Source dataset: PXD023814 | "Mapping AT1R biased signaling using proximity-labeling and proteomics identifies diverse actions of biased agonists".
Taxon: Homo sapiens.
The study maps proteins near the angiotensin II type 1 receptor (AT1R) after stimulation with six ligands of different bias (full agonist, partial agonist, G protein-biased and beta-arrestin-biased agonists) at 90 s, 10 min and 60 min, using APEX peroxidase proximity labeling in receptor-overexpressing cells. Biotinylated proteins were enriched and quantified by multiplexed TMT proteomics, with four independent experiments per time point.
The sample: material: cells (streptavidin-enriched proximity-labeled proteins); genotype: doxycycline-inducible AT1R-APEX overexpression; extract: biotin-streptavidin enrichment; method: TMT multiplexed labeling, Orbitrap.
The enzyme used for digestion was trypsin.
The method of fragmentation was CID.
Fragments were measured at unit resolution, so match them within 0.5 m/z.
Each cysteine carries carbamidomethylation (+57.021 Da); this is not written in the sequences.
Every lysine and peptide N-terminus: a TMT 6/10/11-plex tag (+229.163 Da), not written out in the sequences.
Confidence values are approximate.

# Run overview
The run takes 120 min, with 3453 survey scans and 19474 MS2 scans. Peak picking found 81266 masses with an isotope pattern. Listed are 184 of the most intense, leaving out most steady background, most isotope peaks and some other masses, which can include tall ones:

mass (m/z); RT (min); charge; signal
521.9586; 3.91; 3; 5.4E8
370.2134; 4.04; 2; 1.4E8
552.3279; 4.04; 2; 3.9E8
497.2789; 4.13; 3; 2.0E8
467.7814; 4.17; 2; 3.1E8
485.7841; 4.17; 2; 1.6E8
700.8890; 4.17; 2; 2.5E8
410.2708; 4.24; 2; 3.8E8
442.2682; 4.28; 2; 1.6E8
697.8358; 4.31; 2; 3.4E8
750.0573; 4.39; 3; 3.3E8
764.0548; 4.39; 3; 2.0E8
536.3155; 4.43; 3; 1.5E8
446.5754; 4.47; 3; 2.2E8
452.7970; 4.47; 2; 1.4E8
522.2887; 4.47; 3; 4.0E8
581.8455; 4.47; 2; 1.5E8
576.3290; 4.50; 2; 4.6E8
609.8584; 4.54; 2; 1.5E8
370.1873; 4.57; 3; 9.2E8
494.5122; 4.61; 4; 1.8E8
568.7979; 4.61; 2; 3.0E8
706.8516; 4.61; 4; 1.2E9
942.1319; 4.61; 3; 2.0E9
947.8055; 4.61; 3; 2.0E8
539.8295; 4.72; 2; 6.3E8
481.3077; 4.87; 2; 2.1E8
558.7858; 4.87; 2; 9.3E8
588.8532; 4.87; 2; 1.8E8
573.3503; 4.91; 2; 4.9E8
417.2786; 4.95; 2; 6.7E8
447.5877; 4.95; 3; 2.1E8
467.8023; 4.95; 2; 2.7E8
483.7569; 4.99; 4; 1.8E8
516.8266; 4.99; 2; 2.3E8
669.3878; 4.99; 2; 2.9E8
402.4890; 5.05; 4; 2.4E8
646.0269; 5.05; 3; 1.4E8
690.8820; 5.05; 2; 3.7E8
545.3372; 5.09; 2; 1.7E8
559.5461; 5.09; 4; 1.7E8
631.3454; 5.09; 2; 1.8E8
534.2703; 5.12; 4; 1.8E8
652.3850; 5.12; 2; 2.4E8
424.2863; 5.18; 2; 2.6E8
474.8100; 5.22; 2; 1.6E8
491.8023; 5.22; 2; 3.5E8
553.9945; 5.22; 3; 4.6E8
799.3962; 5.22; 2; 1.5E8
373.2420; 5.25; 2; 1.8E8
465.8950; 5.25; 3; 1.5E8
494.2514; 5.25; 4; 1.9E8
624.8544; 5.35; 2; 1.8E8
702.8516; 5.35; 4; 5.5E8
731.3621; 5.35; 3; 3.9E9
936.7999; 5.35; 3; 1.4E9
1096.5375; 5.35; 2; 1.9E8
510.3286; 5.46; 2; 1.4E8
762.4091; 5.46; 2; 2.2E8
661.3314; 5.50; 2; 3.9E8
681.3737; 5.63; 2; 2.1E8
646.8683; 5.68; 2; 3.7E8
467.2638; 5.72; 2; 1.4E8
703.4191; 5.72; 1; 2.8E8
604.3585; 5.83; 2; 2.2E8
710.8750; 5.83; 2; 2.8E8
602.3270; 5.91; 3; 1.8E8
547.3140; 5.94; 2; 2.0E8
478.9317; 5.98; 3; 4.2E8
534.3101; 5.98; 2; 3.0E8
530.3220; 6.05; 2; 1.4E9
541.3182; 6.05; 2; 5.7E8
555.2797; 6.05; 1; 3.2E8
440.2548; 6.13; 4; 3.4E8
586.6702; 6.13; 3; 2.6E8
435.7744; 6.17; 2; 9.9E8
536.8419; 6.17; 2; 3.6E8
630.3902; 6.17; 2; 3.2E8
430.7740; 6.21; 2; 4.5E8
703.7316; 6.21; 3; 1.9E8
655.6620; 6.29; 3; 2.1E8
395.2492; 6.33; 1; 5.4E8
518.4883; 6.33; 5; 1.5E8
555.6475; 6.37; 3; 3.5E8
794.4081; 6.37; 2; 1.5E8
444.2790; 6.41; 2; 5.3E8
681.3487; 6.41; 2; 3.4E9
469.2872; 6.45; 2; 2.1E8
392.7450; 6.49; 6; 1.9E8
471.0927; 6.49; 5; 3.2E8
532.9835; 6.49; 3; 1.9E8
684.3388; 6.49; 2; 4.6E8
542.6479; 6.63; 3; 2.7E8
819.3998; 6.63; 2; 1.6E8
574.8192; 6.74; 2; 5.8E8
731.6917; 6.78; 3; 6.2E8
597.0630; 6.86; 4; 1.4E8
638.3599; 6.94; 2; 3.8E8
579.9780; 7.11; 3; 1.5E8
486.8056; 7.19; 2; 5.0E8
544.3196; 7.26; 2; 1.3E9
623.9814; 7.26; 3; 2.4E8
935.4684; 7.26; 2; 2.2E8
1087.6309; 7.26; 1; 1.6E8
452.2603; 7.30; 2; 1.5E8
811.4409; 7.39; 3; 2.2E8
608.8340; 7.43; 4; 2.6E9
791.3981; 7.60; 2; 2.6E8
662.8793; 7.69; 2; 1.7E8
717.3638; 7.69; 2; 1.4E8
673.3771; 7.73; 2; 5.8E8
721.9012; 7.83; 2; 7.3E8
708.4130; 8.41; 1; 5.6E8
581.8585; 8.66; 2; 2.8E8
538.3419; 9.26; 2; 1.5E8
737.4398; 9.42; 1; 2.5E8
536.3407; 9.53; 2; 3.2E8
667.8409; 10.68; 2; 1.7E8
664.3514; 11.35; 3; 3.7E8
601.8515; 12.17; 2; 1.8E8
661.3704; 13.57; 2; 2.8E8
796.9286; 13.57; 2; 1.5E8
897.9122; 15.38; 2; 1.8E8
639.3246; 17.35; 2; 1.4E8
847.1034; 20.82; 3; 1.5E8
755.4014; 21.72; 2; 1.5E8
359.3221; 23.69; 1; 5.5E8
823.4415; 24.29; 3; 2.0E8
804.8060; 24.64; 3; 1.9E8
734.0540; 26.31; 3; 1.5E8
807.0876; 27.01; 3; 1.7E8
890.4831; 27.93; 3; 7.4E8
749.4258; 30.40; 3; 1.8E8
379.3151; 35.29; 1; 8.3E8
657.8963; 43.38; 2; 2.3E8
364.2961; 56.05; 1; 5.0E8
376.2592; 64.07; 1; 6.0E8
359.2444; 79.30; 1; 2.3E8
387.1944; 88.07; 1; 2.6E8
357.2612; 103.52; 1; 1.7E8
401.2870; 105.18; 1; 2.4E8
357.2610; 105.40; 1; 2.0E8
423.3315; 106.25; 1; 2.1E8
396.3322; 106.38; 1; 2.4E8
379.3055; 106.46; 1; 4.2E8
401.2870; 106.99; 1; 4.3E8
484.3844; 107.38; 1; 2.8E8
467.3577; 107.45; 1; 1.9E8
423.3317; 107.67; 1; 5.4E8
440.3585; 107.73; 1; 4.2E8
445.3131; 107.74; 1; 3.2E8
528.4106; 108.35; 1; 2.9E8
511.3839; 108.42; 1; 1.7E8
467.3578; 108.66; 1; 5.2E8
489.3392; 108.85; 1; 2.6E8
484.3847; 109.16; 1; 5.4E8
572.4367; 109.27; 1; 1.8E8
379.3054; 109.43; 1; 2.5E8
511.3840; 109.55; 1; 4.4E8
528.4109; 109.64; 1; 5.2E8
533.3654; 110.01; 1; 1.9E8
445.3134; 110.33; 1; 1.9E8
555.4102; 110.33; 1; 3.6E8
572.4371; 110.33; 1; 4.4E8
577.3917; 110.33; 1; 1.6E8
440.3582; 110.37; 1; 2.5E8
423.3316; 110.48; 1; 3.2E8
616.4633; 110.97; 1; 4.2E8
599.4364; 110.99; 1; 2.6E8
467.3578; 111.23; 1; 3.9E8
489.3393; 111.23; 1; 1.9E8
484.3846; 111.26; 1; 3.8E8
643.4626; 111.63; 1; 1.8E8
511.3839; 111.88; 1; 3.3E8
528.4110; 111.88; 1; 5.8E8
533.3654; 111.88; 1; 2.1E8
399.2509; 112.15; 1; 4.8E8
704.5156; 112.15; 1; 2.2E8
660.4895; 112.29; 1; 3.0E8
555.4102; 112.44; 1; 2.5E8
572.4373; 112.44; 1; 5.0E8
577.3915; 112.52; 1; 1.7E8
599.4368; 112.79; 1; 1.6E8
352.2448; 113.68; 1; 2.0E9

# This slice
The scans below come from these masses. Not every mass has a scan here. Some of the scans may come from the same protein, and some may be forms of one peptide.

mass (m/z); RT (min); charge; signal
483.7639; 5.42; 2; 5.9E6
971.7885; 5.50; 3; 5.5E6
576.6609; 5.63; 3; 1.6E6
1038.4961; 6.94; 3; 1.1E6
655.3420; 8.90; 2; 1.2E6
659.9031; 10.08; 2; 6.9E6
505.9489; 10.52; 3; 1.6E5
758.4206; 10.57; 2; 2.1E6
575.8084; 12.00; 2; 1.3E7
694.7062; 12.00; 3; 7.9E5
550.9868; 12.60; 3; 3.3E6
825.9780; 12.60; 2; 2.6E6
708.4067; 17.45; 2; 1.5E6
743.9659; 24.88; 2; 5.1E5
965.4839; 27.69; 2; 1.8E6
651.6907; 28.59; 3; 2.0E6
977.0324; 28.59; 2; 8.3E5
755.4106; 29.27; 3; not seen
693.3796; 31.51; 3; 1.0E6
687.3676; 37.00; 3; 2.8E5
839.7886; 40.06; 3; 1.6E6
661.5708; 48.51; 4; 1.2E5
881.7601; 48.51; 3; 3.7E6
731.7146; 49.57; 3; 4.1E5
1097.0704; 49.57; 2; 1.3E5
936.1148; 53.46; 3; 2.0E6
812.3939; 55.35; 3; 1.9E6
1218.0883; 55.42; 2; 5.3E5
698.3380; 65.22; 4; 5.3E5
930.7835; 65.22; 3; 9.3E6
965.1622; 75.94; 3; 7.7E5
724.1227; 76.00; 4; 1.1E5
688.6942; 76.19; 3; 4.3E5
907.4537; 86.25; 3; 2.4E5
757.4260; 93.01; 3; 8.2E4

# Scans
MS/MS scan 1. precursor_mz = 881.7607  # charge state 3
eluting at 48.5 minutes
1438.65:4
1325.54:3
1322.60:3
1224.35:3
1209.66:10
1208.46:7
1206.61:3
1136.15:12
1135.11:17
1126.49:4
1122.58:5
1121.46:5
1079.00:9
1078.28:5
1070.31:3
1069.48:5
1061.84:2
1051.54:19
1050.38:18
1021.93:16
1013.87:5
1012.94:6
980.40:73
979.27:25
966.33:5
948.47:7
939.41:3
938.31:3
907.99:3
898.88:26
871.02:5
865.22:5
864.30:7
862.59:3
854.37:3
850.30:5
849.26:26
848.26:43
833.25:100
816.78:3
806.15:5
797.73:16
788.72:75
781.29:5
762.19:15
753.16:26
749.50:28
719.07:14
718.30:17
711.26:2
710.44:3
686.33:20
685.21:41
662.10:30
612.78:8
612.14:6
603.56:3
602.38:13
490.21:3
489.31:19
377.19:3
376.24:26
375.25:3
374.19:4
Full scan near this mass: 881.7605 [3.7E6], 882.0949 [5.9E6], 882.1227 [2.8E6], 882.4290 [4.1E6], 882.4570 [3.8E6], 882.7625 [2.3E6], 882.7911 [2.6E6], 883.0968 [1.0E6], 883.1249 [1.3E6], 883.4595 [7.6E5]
Best hit: HGEEVTPEDVLSAAMYPDVFAH
Match probability: 0.99
Competing matches: none
Interpreted peaks: 833.25 y15++ or b14++, 980.40 b16++, 848.26 y7, 685.21 y6, 662.10 b10++, 849.26 y7 13C, 898.88 b15++, 979.27 y8, 686.33 y6 13C, 1050.38 y9, 718.30 b11++, 797.73 b13++, 762.19 b12++, 1208.46 y11, 864.30 b6-H2O, 612.14 b9++, 1121.46 y10, 781.29 b5, 1122.58 y10 13C, 865.22 b6-H2O 13C, 1126.49 b19-H2O++, 374.19 y3, 1322.60 b10, 854.37 a6

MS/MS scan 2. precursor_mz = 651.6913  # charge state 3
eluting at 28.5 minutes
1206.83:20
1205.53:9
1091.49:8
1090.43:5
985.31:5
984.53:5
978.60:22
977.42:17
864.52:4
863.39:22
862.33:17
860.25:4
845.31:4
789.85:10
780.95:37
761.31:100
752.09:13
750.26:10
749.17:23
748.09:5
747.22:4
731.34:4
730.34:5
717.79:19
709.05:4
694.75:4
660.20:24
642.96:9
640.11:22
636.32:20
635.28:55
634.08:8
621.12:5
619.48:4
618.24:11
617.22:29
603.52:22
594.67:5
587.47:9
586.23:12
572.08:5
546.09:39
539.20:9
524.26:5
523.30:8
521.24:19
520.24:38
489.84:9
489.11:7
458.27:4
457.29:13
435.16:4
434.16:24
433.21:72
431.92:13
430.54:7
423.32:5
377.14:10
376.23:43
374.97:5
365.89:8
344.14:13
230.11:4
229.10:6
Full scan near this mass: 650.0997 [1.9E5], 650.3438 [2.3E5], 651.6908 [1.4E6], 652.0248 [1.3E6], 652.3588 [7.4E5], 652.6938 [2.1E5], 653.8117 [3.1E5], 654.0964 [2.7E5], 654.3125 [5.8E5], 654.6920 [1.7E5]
Best hit: QVEYLDLDLDSGK
Match probability: 0.99
Competing matches: none
Interpreted peaks: 761.31 b11++, 433.21 y2, 635.28 y4, 376.23 y1, 546.09 y8++ or b7++, 520.24 y3, 617.22 y4-H2O, 660.20 b9++, 434.16 y2 13C, 749.17 y11++ or b4, 603.52 b8++, 863.39 y6, 636.32 y4 13C, 717.79 b10++, 862.33 b5, 977.42 b6, 752.09 b11-H2O++, 457.29 b2, 431.92 b5++ or y6++, 586.23 b3, 377.14 y1 13C, 1205.53 b8, 1091.49 y8, 1090.43 b7, 423.32 y6-H2O++, 730.34 y5-H2O, 458.27 b2 13C, 864.52 y6 13C

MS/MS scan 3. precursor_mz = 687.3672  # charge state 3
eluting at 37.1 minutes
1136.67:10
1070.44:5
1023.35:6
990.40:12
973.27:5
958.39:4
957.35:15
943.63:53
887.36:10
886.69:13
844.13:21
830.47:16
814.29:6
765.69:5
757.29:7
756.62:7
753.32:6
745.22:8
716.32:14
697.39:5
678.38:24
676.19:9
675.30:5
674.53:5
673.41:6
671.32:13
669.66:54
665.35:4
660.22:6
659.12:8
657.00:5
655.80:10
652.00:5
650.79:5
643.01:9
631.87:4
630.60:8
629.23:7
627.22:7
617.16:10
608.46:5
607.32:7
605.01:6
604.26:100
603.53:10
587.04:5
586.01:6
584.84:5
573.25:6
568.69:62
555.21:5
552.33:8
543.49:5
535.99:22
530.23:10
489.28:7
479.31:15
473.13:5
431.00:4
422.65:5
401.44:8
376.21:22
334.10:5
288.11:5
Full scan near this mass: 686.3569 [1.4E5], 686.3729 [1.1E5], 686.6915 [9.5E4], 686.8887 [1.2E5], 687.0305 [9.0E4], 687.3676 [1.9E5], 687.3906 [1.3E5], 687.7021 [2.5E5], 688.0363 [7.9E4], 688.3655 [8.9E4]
Best hit: TSDPDVILCNSVELIR
Match probability: 0.90
Competing matches: none
Interpreted peaks: 943.63 b15++, 535.99 b8++, 844.13 b6, 830.47 y7 or b13++, 957.35 b7, 479.31 b7++, 716.32 y6 or b11++, 886.69 b14++, 990.40 y8, 530.23 y4, 745.22 b5, 552.33 y9++, 629.23 y5, 1070.44 b8, 288.11 y2, 958.39 b7 13C

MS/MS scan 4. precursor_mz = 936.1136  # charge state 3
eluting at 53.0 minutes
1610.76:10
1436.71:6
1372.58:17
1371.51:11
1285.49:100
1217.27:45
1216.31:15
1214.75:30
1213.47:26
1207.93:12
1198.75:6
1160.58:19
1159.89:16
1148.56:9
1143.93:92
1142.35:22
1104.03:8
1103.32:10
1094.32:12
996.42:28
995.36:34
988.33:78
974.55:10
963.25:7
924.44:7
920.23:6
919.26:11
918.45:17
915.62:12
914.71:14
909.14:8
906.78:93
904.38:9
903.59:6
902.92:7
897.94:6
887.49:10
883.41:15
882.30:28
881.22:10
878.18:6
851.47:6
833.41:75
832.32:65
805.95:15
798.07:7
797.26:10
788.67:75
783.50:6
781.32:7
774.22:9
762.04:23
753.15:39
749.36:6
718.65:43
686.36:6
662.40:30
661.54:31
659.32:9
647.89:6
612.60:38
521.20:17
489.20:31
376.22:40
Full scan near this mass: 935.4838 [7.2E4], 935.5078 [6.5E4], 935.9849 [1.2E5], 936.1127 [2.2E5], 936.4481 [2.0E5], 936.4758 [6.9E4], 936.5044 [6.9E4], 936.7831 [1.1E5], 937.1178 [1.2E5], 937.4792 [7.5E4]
Against scan 1, the neutral mass is about 163.06 Da heavier. Shared peaks include scan 1's b5, b9++, b11++, b12++ and b13++. Moved by the same mass: scan 1's y8 to 1142.35 (y9 here), y9 to 1213.47 (y10 here), y11 to 1371.51 (y12 here).
Best hit: HGEEVTPEDVLSAAM[Oxidation]YPDVFAHF
Match probability: 0.99
Competing matches: none
Interpreted peaks: 906.78 b15++, 1143.93 b19++, 988.33 b16++, 833.41 b14++, 832.32 y7, 1217.27 b20++, 718.65 b11++, 612.60 b9++, 995.36 y8, 661.54 b10++, 882.30 b6, 1213.47 y10, 762.04 b12++, 1142.35 y9, 521.20 y4, 883.41 b6 13C, 914.71 y16++, 1094.32 b18++, 1207.93 b20-H2O++, 1371.51 y12, 881.22 b22+++, 797.26 b13++, 781.32 b5, 963.25 y17++, 686.36 y12++, 783.50 y14-H2O++

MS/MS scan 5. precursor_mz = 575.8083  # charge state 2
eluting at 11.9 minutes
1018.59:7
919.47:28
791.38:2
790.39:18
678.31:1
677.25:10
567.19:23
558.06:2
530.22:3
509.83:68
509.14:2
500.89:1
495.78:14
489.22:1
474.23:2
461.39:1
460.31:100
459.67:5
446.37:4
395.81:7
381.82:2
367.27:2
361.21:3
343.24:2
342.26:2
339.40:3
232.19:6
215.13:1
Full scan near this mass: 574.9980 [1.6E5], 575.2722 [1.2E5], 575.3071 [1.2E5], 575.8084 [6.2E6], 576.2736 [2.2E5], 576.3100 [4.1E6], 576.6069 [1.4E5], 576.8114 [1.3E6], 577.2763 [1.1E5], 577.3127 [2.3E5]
Best hit: HYFIEVN
Match probability: 0.99
Competing matches: none
Interpreted peaks: 460.31 b5++, 509.83 b6++, 919.47 b5, 790.39 b4, 677.25 b3, 395.81 b4++, 1018.59 b6, 232.19 y2, 530.22 b2, 361.21 y3, 339.40 a1, 343.24 y3-H2O, 474.23 y4, 791.38 b4 13C, 367.27 b1, 678.31 b3 13C

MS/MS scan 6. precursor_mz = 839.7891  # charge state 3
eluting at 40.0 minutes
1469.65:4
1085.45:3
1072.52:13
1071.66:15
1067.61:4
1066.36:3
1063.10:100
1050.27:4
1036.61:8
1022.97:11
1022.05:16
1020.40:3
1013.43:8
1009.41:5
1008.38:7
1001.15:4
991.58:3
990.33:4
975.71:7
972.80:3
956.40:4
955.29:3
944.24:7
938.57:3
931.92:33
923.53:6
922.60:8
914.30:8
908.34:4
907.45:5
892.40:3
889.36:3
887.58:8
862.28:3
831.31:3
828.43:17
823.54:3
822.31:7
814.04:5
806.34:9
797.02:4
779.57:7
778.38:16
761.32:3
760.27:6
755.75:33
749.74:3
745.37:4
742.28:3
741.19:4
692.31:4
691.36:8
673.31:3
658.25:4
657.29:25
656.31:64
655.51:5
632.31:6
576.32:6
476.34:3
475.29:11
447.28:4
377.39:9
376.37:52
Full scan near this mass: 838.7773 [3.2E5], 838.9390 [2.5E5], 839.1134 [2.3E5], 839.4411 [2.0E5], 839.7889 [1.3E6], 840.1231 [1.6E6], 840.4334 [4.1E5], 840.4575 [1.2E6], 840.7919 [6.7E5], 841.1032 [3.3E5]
Best hit: ETPVPPGLDFNLTESDTVK
Match probability: 0.99
Competing matches: none
Interpreted peaks: 656.31 b4, 376.37 y1, 755.75 b12++, 931.92 y15++, 657.29 b4 13C, 1022.05 b17++, 778.38 y5, 1071.66 b18++, 475.29 y2, 377.39 y1 13C, 806.34 y12++ or b13++, 691.36 y4, 779.57 y5 13C, 576.32 y3, 692.31 y4 13C, 673.31 y4-H2O, 476.34 y2 13C

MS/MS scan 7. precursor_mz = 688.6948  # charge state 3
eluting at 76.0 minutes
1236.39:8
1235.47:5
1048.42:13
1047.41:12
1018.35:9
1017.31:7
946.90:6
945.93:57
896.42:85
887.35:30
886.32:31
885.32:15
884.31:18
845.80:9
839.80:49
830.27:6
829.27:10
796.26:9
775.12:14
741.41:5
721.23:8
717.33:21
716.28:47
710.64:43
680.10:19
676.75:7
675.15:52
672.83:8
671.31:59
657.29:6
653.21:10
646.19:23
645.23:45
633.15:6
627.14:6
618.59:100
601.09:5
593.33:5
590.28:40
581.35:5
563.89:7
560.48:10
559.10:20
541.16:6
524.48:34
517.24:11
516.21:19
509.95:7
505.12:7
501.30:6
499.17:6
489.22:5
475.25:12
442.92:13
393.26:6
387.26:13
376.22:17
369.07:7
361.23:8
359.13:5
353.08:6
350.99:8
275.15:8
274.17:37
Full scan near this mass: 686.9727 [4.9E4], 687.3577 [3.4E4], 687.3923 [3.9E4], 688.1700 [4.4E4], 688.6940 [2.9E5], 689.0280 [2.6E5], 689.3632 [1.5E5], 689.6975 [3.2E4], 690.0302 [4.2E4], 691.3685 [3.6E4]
Best hit: YSLQYYMGLAEELVR
Match probability: 0.99
Competing matches: none
Interpreted peaks: 618.59 b8++, 896.42 b13++, 945.93 b14++, 675.15 b9++, 839.80 b12++, 716.28 y6, 645.23 y5, 710.64 b10++, 590.28 b7++, 274.17 y2, 886.32 y8, 646.19 y5 13C, 717.33 y6 13C, 516.21 y4, 884.31 b5, 775.12 b11++, 387.26 y3, 1047.41 b6, 829.27 y7, 721.23 b4, 672.83 y11++, 361.23 b4++, 369.07 y3-H2O, 1017.31 y9, 393.26 b1, 499.17 y4-NH3, 1235.47 b8, 593.33 b3

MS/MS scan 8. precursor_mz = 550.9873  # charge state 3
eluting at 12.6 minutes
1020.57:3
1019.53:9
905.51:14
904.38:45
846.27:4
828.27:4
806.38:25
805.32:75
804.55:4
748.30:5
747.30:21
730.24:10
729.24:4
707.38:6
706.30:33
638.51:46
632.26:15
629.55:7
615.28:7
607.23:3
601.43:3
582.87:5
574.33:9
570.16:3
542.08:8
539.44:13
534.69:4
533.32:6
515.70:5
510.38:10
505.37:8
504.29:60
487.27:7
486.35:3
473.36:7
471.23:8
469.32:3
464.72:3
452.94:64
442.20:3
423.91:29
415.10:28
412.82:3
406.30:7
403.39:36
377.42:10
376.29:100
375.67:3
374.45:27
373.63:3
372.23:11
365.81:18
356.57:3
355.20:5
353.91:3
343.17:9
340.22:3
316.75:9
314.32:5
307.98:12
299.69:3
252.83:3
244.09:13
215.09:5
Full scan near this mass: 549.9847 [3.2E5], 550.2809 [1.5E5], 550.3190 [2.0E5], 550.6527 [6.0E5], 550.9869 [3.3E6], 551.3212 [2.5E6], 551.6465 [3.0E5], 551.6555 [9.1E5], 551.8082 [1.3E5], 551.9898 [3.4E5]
Best hit: VDYVVVDQQK
Match probability: 0.99
Competing matches: none
Interpreted peaks: 376.29 y1, 805.32 b5, 452.94 b6++, 504.29 y2, 638.51 b9++, 904.38 b6, 403.39 b5++, 706.30 b4, 423.91 y5++, 415.10 y5-NH3++ or y5-H2O++, 374.45 y4++, 806.38 b5 13C, 747.30 y4, 632.26 y3, 905.51 b6 13C, 730.24 y4-NH3, 510.38 b7++, 377.42 y1 13C, 316.75 y3++, 574.33 b8++, 1019.53 b7, 505.37 y2 13C, 615.28 y3-NH3, 473.36 y6++, 707.38 b4 13C, 748.30 y4 13C, 607.23 b3, 1020.57 b7 13C

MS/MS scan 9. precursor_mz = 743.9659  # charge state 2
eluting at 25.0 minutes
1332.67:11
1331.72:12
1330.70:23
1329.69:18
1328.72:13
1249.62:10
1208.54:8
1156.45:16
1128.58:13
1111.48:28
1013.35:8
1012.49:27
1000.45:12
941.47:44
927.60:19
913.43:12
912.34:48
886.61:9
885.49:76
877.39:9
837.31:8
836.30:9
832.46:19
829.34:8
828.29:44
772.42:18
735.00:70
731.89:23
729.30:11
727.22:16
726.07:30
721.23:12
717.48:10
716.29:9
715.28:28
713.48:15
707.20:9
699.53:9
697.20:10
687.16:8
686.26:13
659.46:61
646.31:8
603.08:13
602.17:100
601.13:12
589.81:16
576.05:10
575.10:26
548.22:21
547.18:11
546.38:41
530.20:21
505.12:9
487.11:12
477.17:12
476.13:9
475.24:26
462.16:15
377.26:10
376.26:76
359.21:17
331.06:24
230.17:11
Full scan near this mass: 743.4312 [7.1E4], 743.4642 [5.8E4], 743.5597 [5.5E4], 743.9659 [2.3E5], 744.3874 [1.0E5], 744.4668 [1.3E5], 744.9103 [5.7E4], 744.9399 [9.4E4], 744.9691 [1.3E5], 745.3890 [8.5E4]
Best hit: EQDLILAVK
Match probability: 0.99
Competing matches: none
Interpreted peaks: 602.17 b3, 885.49 y6, 376.26 y1, 735.00 precursor-H2O++, 659.46 y4, 941.47 b6, 828.29 b5, 546.38 y3, 715.28 b4, 1111.48 b8, 1012.49 b7, 475.24 y2, 331.06 a1, 772.42 y5, 359.21 b1, 603.08 b3 13C, 1128.58 y8, 1000.45 y7, 487.11 b2, 547.18 y3 13C, 377.26 y1 13C, 697.20 b4-H2O, 476.13 y2 13C, 886.61 y6 13C, 716.29 b4 13C, 829.34 b5 13C, 1013.35 b7 13C

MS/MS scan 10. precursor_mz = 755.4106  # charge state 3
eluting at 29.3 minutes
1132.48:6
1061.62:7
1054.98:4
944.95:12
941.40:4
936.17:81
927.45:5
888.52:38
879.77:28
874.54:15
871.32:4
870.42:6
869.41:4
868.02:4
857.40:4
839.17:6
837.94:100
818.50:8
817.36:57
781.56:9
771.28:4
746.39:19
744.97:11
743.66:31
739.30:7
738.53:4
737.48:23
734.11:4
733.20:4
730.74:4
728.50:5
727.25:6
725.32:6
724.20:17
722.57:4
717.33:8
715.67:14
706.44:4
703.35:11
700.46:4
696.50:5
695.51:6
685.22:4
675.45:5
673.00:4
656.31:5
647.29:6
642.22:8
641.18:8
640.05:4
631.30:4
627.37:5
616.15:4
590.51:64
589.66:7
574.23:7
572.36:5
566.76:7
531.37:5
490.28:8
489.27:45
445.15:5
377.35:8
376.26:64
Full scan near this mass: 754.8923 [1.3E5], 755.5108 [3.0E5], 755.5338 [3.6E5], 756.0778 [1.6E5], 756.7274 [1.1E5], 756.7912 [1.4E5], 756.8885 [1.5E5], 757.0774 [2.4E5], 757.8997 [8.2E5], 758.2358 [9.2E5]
Best hit: GSSGEGLPFAEEGNLTIK
Match probability: 0.99
Competing matches: none
Interpreted peaks: 837.94 b15++, 936.17 b17-H2O++, 376.26 y1, 590.51 y3, 817.36 y5 or b7, 489.27 y2, 888.52 b16++, 724.20 b13++ or y11++, 874.54 y6, 944.95 b17++, 703.35 y4, 781.56 b14++, 490.28 y2 13C, 377.35 y1 13C, 1061.62 b9, 647.29 b5, 572.36 y3-H2O

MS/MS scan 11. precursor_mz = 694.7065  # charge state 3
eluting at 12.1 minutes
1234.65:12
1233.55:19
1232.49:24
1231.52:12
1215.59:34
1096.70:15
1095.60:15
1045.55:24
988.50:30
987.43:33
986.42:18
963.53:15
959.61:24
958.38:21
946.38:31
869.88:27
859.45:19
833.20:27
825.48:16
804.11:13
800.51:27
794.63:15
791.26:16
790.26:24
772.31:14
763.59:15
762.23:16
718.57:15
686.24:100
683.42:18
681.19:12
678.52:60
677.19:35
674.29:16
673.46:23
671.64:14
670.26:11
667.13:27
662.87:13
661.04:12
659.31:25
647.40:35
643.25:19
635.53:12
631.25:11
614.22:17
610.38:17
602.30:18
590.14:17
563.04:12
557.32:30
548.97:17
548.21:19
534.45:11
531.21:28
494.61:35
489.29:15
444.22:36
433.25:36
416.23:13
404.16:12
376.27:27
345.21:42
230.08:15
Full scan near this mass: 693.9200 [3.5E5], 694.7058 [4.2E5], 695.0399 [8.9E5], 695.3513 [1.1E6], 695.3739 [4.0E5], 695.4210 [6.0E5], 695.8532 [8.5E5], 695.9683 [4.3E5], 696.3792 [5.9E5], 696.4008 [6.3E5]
Best hit: N[Deamidated]NLAFPAHPQDVDGK
Match probability: 0.70
Competing matches: NN[Deamidated]LAFPAHPQDVDGK, probability 0.30
These differ only in where the modification sits.
Interpreted peaks (best match): 345.21 b1, 433.25 y2, 444.22 b6++, 647.40 y4, 494.61 y7++, 987.43 y7, 376.27 y1, 548.21 y3 or b8++, 859.45 a6, 643.25 b4, 825.48 b13++, 1095.60 b8, 718.57 b11++, 416.23 y2-NH3, 661.04 b10++, 563.04 y8++

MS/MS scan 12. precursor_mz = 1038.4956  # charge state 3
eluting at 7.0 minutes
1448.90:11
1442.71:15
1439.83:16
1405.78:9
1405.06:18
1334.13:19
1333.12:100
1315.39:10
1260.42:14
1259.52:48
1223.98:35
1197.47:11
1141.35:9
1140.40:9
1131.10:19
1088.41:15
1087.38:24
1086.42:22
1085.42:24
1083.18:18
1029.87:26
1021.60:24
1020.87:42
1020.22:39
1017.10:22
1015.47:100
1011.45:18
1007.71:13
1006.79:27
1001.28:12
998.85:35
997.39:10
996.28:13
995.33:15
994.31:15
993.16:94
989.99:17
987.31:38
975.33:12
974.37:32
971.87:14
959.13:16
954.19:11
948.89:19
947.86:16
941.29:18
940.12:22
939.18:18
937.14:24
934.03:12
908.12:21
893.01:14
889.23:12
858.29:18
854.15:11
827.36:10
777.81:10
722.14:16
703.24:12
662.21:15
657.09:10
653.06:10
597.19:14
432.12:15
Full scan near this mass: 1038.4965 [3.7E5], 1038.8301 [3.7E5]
Best hit: GGSSSGGGYGSGGGGSSSVKGSSGEAFGSSVT
Match probability: 0.90
Competing matches: none
Interpreted peaks: 1333.12 b27++, 1015.47 b20++, 1259.52 b26++, 987.31 y20++, 1223.98 b25++, 1085.42 y12, 1087.38 b22++, 1405.06 b29++ or y31-H2O++, 858.29 y16++, 722.14 y13++, 959.13 y19++, 1442.71 y13, 432.12 y5-H2O, 662.21 b6, 597.19 y6, 1197.47 b13, 1140.40 b12

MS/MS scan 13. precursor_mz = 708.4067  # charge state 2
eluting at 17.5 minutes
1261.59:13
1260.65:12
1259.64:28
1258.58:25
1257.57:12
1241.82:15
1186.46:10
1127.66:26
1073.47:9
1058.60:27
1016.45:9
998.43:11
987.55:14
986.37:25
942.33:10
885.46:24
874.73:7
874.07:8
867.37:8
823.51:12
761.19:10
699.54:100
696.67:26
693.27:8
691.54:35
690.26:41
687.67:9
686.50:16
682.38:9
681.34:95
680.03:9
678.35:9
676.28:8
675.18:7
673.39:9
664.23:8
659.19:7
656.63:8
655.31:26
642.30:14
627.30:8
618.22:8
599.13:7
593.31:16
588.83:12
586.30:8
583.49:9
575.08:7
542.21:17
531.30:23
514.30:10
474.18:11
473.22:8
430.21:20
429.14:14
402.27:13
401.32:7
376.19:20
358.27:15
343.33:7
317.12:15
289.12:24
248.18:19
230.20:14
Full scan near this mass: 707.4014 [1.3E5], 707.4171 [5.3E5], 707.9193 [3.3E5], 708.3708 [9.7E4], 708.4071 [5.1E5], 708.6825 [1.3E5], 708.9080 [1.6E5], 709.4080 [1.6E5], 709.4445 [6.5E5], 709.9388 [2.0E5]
Best hit: QALLTELENR
Match probability: 0.99
Competing matches: none
Interpreted peaks: 699.54 precursor-H2O++, 1058.60 y9, 1127.66 b8, 655.31 b4, 289.12 y2, 885.46 b6, 531.30 y4, 542.21 b3, 1241.82 b9, 358.27 b1, 987.55 y8, 642.30 y5-H2O, 514.30 y4-NH3 or a3, 867.37 b6-H2O, 401.32 a2

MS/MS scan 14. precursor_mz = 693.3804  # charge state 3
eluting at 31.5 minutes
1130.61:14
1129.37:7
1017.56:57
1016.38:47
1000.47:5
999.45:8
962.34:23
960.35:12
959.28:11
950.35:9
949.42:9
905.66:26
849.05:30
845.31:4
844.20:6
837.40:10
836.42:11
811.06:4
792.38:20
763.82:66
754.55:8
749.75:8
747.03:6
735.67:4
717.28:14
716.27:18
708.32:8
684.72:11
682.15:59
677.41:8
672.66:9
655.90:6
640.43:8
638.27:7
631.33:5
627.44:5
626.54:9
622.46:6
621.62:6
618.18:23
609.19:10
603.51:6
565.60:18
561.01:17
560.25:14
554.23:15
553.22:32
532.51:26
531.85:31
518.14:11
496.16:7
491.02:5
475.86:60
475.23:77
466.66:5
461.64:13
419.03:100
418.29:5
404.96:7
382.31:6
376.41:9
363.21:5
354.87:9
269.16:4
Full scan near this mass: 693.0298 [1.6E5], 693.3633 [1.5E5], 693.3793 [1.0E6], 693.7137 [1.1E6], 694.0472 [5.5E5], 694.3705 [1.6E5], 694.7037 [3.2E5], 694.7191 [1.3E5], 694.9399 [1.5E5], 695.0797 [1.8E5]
Best hit: HIEVQILGDQYGNILH
Match probability: 0.99
Competing matches: none
Interpreted peaks: 419.03 b5++, 475.23 b6++, 763.82 b11++, 682.15 b10++, 1016.38 y9, 553.22 y5, 531.85 b7++, 849.05 b13++, 905.66 b14++, 962.34 b15++, 618.18 b9++, 792.38 b12++, 565.60 y10++, 716.27 y6, 554.23 y5 13C, 560.25 b8++, 959.28 y8, 836.42 b5, 609.19 b3, 949.42 b6, 354.87 b4++, 708.32 b4, 1129.37 y10, 496.16 y4, 621.62 y11++, 382.31 y3, 844.20 y7, 269.16 y2

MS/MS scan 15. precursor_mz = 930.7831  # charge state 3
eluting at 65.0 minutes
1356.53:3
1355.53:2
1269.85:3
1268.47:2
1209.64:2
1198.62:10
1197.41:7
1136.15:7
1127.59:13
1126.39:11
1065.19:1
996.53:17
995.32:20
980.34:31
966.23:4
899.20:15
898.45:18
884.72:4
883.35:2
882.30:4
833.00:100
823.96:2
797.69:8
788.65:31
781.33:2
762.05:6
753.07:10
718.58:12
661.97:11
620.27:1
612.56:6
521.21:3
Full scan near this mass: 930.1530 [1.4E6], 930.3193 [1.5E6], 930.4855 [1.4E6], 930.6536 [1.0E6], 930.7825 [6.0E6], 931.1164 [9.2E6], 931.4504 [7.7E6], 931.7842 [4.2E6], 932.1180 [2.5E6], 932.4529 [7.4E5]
Against scan 4, this peptide measures about 15.99 Da lighter. The peaks in common include that scan's b6, b10++, b11++, b12++, b13++, b14++, y4 and y8. Shifted by that mass, divided by the ion's charge: that scan's b15++ to 898.45, b16++ to 980.34, y9 to 1126.39, y10 to 1197.41, y12 to 1355.53.
Best hit: HGEEVTPEDVLSAAMYPDVFAHF
Match probability: 0.99
Competing matches: none
Interpreted peaks: 833.00 b14++, 980.34 b16++, 995.32 y8, 898.45 b15++, 718.58 b11++, 1126.39 y9, 661.97 b10++, 753.07 b12-H2O++, 797.69 b13++, 1197.41 y10, 762.05 b12++, 882.30 b6, 521.21 y4, 1268.47 y11, 1355.53 y12, 883.35 b6 13C, 781.33 b5, 620.27 y5

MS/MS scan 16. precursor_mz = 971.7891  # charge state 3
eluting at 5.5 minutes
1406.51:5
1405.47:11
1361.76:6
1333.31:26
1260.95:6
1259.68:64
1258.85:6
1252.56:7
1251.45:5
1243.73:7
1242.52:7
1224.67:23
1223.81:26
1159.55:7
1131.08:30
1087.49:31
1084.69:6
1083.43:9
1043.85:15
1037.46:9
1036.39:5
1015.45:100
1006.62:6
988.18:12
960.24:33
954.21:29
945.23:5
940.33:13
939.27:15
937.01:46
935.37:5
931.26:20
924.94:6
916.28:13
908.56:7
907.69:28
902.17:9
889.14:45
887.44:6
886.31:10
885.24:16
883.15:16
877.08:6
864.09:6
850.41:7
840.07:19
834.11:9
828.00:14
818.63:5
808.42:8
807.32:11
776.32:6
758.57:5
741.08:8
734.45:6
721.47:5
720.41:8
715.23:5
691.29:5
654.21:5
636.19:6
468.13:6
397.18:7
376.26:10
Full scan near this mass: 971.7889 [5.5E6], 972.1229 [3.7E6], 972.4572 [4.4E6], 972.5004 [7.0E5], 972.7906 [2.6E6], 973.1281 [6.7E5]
Compared with scan 12, this peptide measures about 200.12 Da lighter. Recurring here: that scan's b20++, b22++ and b25++. Shifted by that mass: scan 12's y6 to 397.18 (y4 here), y12 to 885.24 (y10 here), y13 to 1242.52 (y11 here).
Best hit: GGSSSGGGYGSGGGGSSSVKGSSGEAFGSS
Match probability: 0.90
Competing matches: none
Interpreted peaks: 1015.45 b20++, 1087.49 b22++, 1223.81 b25++, 885.24 y10, 939.27 b9, 1043.85 b21++, 916.28 y19++, 988.18 y21++, 886.31 y10 13C, 1083.43 b11, 741.08 y8, 1242.52 y11, 397.18 y4, 776.32 b8, 636.19 y7-H2O, 468.13 y5, 654.21 y7

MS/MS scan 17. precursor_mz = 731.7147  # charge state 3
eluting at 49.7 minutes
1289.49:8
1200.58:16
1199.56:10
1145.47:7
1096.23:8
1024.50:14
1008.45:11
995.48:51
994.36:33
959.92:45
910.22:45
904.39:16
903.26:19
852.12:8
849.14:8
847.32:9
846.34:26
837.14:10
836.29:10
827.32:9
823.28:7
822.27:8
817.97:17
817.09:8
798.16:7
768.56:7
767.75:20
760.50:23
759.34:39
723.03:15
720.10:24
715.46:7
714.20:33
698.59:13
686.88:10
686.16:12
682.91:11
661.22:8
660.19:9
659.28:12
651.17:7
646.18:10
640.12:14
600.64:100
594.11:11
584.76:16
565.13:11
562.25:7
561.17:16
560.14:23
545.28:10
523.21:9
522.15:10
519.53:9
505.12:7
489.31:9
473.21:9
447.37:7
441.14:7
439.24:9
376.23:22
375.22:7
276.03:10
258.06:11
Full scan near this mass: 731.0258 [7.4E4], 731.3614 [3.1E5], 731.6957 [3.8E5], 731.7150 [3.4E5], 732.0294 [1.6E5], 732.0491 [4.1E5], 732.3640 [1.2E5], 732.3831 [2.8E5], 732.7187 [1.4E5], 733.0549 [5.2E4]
Best hit: DTVTISGPQAPVFEFVEQ
Match probability: 0.99
Competing matches: none
Interpreted peaks: 600.64 b10++, 959.92 b16++, 910.22 b15++, 759.34 b5, 994.36 y8, 846.34 b6, 760.50 b5 13C, 903.26 b7, 698.59 b12++, 565.13 b9++, 258.06 y2-H2O, 522.15 y4, 276.03 y2, 1199.56 b10, 836.29 b14++, 646.18 b4, 545.28 b3, 827.32 b14-H2O++, 847.32 b6 13C, 375.22 y3, 505.12 y4-NH3, 651.17 y5, 798.16 y6

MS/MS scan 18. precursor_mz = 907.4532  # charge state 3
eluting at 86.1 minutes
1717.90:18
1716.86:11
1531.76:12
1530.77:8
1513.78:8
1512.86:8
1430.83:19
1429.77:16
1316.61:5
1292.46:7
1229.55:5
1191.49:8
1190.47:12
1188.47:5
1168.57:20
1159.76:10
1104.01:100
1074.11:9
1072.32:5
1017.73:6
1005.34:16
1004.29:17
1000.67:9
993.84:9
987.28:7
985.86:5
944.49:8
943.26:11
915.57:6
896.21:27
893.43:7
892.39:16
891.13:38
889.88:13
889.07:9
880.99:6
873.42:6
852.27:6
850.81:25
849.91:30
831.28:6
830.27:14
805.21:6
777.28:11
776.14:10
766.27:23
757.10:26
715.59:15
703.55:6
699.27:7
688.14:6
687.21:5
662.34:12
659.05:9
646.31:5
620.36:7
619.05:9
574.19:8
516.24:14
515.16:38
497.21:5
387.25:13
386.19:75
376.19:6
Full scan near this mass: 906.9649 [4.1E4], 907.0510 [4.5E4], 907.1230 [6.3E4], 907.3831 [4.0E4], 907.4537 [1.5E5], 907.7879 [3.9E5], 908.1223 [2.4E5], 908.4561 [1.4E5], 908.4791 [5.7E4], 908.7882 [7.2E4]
Best hit: ISPATMLEDEITWLDNFEPNR
Match probability: 0.99
Competing matches: none
Interpreted peaks: 1104.01 b17++, 386.19 y3, 891.13 y7, 515.16 y4, 849.91 b13-H2O++, 757.10 b12-H2O++, 766.27 b12++, 1168.57 b18++, 1004.29 y8, 1429.77 b11, 715.59 b11++, 516.24 y4 13C, 830.27 b6, 889.88 y14++, 387.25 y3 13C, 662.34 y5, 1190.47 y9, 943.26 b7, 1716.86 b13, 776.14 y6, 659.05 b10++, 1191.49 y9 13C, 1530.77 b12, 699.27 b5, 987.28 y8-NH3, 831.28 b6 13C, 873.42 y7-H2O, 1072.32 b8, 1316.61 b10, 497.21 y4-H2O, 646.31 y10++

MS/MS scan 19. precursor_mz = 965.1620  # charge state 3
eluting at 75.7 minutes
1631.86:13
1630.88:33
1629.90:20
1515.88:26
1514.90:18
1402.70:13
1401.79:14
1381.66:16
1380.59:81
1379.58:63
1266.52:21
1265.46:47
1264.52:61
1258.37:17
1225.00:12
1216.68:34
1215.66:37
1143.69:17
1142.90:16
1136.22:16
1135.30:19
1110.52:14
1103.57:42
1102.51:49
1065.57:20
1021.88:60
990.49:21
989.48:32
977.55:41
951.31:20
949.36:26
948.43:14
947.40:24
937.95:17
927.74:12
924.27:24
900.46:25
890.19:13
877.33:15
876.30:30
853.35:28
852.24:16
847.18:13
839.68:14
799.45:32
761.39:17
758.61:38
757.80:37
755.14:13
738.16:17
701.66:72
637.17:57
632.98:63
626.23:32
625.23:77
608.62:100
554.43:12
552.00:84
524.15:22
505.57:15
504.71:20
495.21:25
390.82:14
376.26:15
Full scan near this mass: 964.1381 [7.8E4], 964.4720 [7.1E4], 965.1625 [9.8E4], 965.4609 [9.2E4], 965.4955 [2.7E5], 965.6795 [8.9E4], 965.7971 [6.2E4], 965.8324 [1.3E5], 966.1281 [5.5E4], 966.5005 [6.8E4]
Best hit: AFVDVDLLLGEIDPDQADITYEGR
Match probability: 0.99
Competing matches: none
Interpreted peaks: 625.23 y5, 632.98 y11++, 1379.58 y12, 1264.52 y11, 1102.51 b8, 1265.46 y11 13C, 1103.57 b8 13C, 757.80 b12++, 1215.66 b9, 1216.68 b9 13C, 989.48 b7, 626.23 y5 13C, 876.30 b6, 853.35 y7, 495.21 b7++, 924.27 y8, 524.15 y4, 990.49 b7 13C, 1629.90 b13, 1135.30 b19++, 1514.90 b12, 761.39 b5, 877.33 b6 13C, 839.68 y15++, 1401.79 b11, 1402.70 b11 13C

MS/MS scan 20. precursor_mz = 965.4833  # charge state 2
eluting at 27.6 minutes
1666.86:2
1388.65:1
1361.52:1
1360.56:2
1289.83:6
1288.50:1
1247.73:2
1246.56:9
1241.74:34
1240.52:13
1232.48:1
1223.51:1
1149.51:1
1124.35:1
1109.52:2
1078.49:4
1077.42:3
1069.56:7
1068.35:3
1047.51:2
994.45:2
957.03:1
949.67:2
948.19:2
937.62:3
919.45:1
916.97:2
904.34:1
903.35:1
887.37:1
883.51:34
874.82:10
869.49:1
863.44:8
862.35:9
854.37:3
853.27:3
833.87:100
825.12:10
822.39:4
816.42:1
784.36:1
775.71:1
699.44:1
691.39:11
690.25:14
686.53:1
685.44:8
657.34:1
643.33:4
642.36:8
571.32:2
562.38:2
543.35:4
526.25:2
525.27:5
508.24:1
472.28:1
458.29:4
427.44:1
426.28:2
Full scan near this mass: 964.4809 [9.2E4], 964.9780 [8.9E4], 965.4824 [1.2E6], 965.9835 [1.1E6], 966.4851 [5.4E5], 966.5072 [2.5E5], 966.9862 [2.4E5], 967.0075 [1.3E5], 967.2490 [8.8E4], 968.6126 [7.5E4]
Best hit: GANAVGYTNYPDNVVF
Match probability: 0.90
Competing matches: none
Interpreted peaks: 690.25 y6, 1240.52 b10, 862.35 b7, 642.36 b5, 525.27 b4-H2O, 543.35 b4, 643.33 b5 13C, 1068.35 y9, 853.27 y7, 1077.42 b9

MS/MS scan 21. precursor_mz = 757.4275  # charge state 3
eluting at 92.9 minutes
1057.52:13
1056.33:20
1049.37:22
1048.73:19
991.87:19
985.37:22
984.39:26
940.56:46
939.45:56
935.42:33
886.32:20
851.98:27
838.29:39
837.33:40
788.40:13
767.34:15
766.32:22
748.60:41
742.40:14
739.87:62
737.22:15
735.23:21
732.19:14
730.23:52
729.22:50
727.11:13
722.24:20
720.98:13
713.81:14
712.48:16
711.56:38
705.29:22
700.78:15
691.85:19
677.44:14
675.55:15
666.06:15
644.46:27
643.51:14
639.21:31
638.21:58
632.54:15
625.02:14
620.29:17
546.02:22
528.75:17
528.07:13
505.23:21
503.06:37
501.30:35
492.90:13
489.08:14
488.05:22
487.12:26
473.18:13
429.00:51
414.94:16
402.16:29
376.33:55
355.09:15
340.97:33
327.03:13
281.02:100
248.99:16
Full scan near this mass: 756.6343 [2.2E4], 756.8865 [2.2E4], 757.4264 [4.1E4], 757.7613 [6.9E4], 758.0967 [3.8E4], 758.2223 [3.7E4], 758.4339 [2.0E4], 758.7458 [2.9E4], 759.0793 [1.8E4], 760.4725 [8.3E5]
Best hit: WLSLPLFEAFAQHVLNR
Match probability: 0.99
Competing matches: none
Interpreted peaks: 638.21 y5, 939.45 b6, 729.22 b4, 837.33 y7, 501.30 y4 or a2, 935.42 b14++, 639.21 y5 13C, 402.16 y3, 984.39 y8, 766.32 y6, 1048.73 b16++, 620.29 y5-H2O, 528.07 y9++, 492.90 y8++

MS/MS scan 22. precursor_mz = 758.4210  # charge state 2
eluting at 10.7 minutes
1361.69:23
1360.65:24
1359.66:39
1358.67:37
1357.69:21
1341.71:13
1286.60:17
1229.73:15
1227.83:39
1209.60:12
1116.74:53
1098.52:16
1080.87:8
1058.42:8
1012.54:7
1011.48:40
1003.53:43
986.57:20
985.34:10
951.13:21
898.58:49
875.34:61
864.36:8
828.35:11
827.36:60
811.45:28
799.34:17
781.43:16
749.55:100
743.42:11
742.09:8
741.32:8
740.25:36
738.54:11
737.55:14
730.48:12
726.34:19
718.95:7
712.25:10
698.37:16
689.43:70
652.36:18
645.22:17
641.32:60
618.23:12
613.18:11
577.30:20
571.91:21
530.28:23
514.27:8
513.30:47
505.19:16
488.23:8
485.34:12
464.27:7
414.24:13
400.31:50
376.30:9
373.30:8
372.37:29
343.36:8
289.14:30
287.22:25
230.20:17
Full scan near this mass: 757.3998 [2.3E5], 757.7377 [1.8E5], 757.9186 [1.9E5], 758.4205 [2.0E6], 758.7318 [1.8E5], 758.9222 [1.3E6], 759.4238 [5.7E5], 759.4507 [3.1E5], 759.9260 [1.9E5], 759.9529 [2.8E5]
Best hit: GLLQGEALSEGGR
Match probability: 0.99
Competing matches: none
Interpreted peaks: 749.55 precursor-H2O++, 689.43 y7, 875.34 y9, 827.36 b6, 641.32 b4, 1116.74 y11, 400.31 b2, 898.58 b7, 513.30 b3, 1003.53 y10, 1011.48 b8, 1227.83 b10, 289.14 y3, 372.37 a2, 287.22 b1, 986.57 y10-NH3, 505.19 y5, 1098.52 b9 or y11-H2O, 698.37 b5, 1229.73 y12, 1341.71 b12, 485.34 a3, 1209.60 b10-H2O, 618.23 y6, 828.35 b6 13C, 514.27 b3 13C, 488.23 y5-NH3, 1012.54 b8 13C

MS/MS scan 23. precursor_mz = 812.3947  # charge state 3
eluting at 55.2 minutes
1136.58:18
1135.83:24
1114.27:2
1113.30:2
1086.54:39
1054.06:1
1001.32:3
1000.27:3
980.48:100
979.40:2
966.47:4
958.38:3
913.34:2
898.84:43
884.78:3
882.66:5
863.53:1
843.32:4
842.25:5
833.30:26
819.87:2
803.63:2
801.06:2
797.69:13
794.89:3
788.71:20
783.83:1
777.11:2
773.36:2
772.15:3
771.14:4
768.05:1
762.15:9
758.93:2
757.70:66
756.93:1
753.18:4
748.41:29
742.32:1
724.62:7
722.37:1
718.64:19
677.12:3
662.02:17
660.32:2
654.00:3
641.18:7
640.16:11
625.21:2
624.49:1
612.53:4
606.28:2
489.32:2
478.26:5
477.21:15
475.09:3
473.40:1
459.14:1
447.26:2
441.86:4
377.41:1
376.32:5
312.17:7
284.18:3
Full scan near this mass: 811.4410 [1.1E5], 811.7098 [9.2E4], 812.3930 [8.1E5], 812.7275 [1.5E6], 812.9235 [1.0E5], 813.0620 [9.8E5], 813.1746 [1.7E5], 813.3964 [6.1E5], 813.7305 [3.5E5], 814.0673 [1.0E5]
Relative to scan 1, this peptide measures about 208.10 Da lighter. The peaks in common include that scan's b10++, b11++, b12++, b13++ and b15++. Shifted by that mass: scan 1's y6 to 477.21 (y4 here), y7 to 640.16 (y5 here), y8 to 771.14 (y6 here), y9 to 842.25 (y7 here), y11 to 1000.27 (y9 here).
Best hit: HGEEVTPEDVLSAAMYPDVF
Match probability: 0.99
Competing matches: none
Interpreted peaks: 898.84 b15++, 833.30 b14++, 1135.83 b19++, 788.71 b13-H2O++ or b13-NH3++, 718.64 b11++, 662.02 b10++, 477.21 y4, 797.69 b13++, 640.16 y5, 762.15 b12++, 842.25 y7, 478.26 y4 13C, 771.14 y6, 441.86 b6++, 1000.27 y9

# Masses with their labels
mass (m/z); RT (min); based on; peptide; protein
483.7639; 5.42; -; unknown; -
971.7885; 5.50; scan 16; GGSSSGGGYGSGGGGSSSVKGSSGEAFGSS; KRT2 (or a close relative), a contaminant
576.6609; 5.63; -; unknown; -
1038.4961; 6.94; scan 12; GGSSSGGGYGSGGGGSSSVKGSSGEAFGSSVT; KRT2 (or a close relative), a contaminant
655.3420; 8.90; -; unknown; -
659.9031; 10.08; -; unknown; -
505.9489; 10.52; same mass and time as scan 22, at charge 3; GLLQGEALSEGGR; CASKIN2
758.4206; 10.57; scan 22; GLLQGEALSEGGR; CASKIN2
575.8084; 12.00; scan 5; HYFIEVN; PC
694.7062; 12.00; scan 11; N[Deamidated]NLAFPAHPQDVDGK (site uncertain); NHSL1
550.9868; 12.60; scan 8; VDYVVVDQQK; GAB1
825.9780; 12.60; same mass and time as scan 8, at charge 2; VDYVVVDQQK; GAB1
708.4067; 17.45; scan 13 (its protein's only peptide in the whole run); QALLTELENR; SAV1 (rests on one peptide)
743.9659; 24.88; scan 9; EQDLILAVK; CASKIN2
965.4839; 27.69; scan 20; GANAVGYTNYPDNVVF; PC
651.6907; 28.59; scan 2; QVEYLDLDLDSGK; GAB1
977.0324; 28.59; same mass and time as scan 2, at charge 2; QVEYLDLDLDSGK; GAB1
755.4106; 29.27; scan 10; GSSGEGLPFAEEGNLTIK; CASKIN2
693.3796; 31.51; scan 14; HIEVQILGDQYGNILH; PC
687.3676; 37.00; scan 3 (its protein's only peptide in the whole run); TSDPDVILCNSVELIR; SLC7A6OS (rests on one peptide)
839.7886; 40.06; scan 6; ETPVPPGLDFNLTESDTVK; CASKIN2
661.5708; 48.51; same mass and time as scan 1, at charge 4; HGEEVTPEDVLSAAMYPDVFAH; PC
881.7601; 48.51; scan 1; HGEEVTPEDVLSAAMYPDVFAH; PC
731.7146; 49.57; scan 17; DTVTISGPQAPVFEFVEQ; FASN
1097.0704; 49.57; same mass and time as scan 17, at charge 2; DTVTISGPQAPVFEFVEQ; FASN
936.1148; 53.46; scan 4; HGEEVTPEDVLSAAM[Oxidation]YPDVFAHF; PC
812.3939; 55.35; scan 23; HGEEVTPEDVLSAAMYPDVF; PC
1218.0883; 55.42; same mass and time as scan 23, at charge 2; HGEEVTPEDVLSAAMYPDVF; PC
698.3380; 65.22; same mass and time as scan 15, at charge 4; HGEEVTPEDVLSAAMYPDVFAHF; PC
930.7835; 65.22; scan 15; HGEEVTPEDVLSAAMYPDVFAHF; PC
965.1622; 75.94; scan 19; AFVDVDLLLGEIDPDQADITYEGR; GOPC
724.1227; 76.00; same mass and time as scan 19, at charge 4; AFVDVDLLLGEIDPDQADITYEGR; GOPC
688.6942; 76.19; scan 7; YSLQYYMGLAEELVR; PC
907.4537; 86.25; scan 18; ISPATMLEDEITWLDNFEPNR; USP24
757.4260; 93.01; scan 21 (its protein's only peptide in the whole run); WLSLPLFEAFAQHVLNR; TBRG4 (rests on one peptide)

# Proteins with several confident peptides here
- Scans 1, 4, 5, 7, 14, 15, 20 and 23: 7 peptides of Pyruvate carboxylase, mitochondrial (PC, P11498). These scans cover residues 244-259, 320-326, 645-660, 718-732 and 998-1020 of its 1178 residues.
- Scans 2 and 8: 2 peptides of GRB2-associated-binding protein 1 (GAB1, Q13480). These scans cover residues 624-636 and 657-666 of its 694 residues.
- Scans 6, 9, 10 and 22: 4 peptides of Caskin-2 (CASKIN2, Q8WXE0). These scans cover residues 4-12, 625-637, 944-961 and 973-991 of its 1202 residues.
- Scans 12 and 16: 2 peptides of Keratin, type II cytoskeletal 2 epidermal (KRT2, P35908), a common contaminant. These scans cover residues 604-635 of its 639 residues.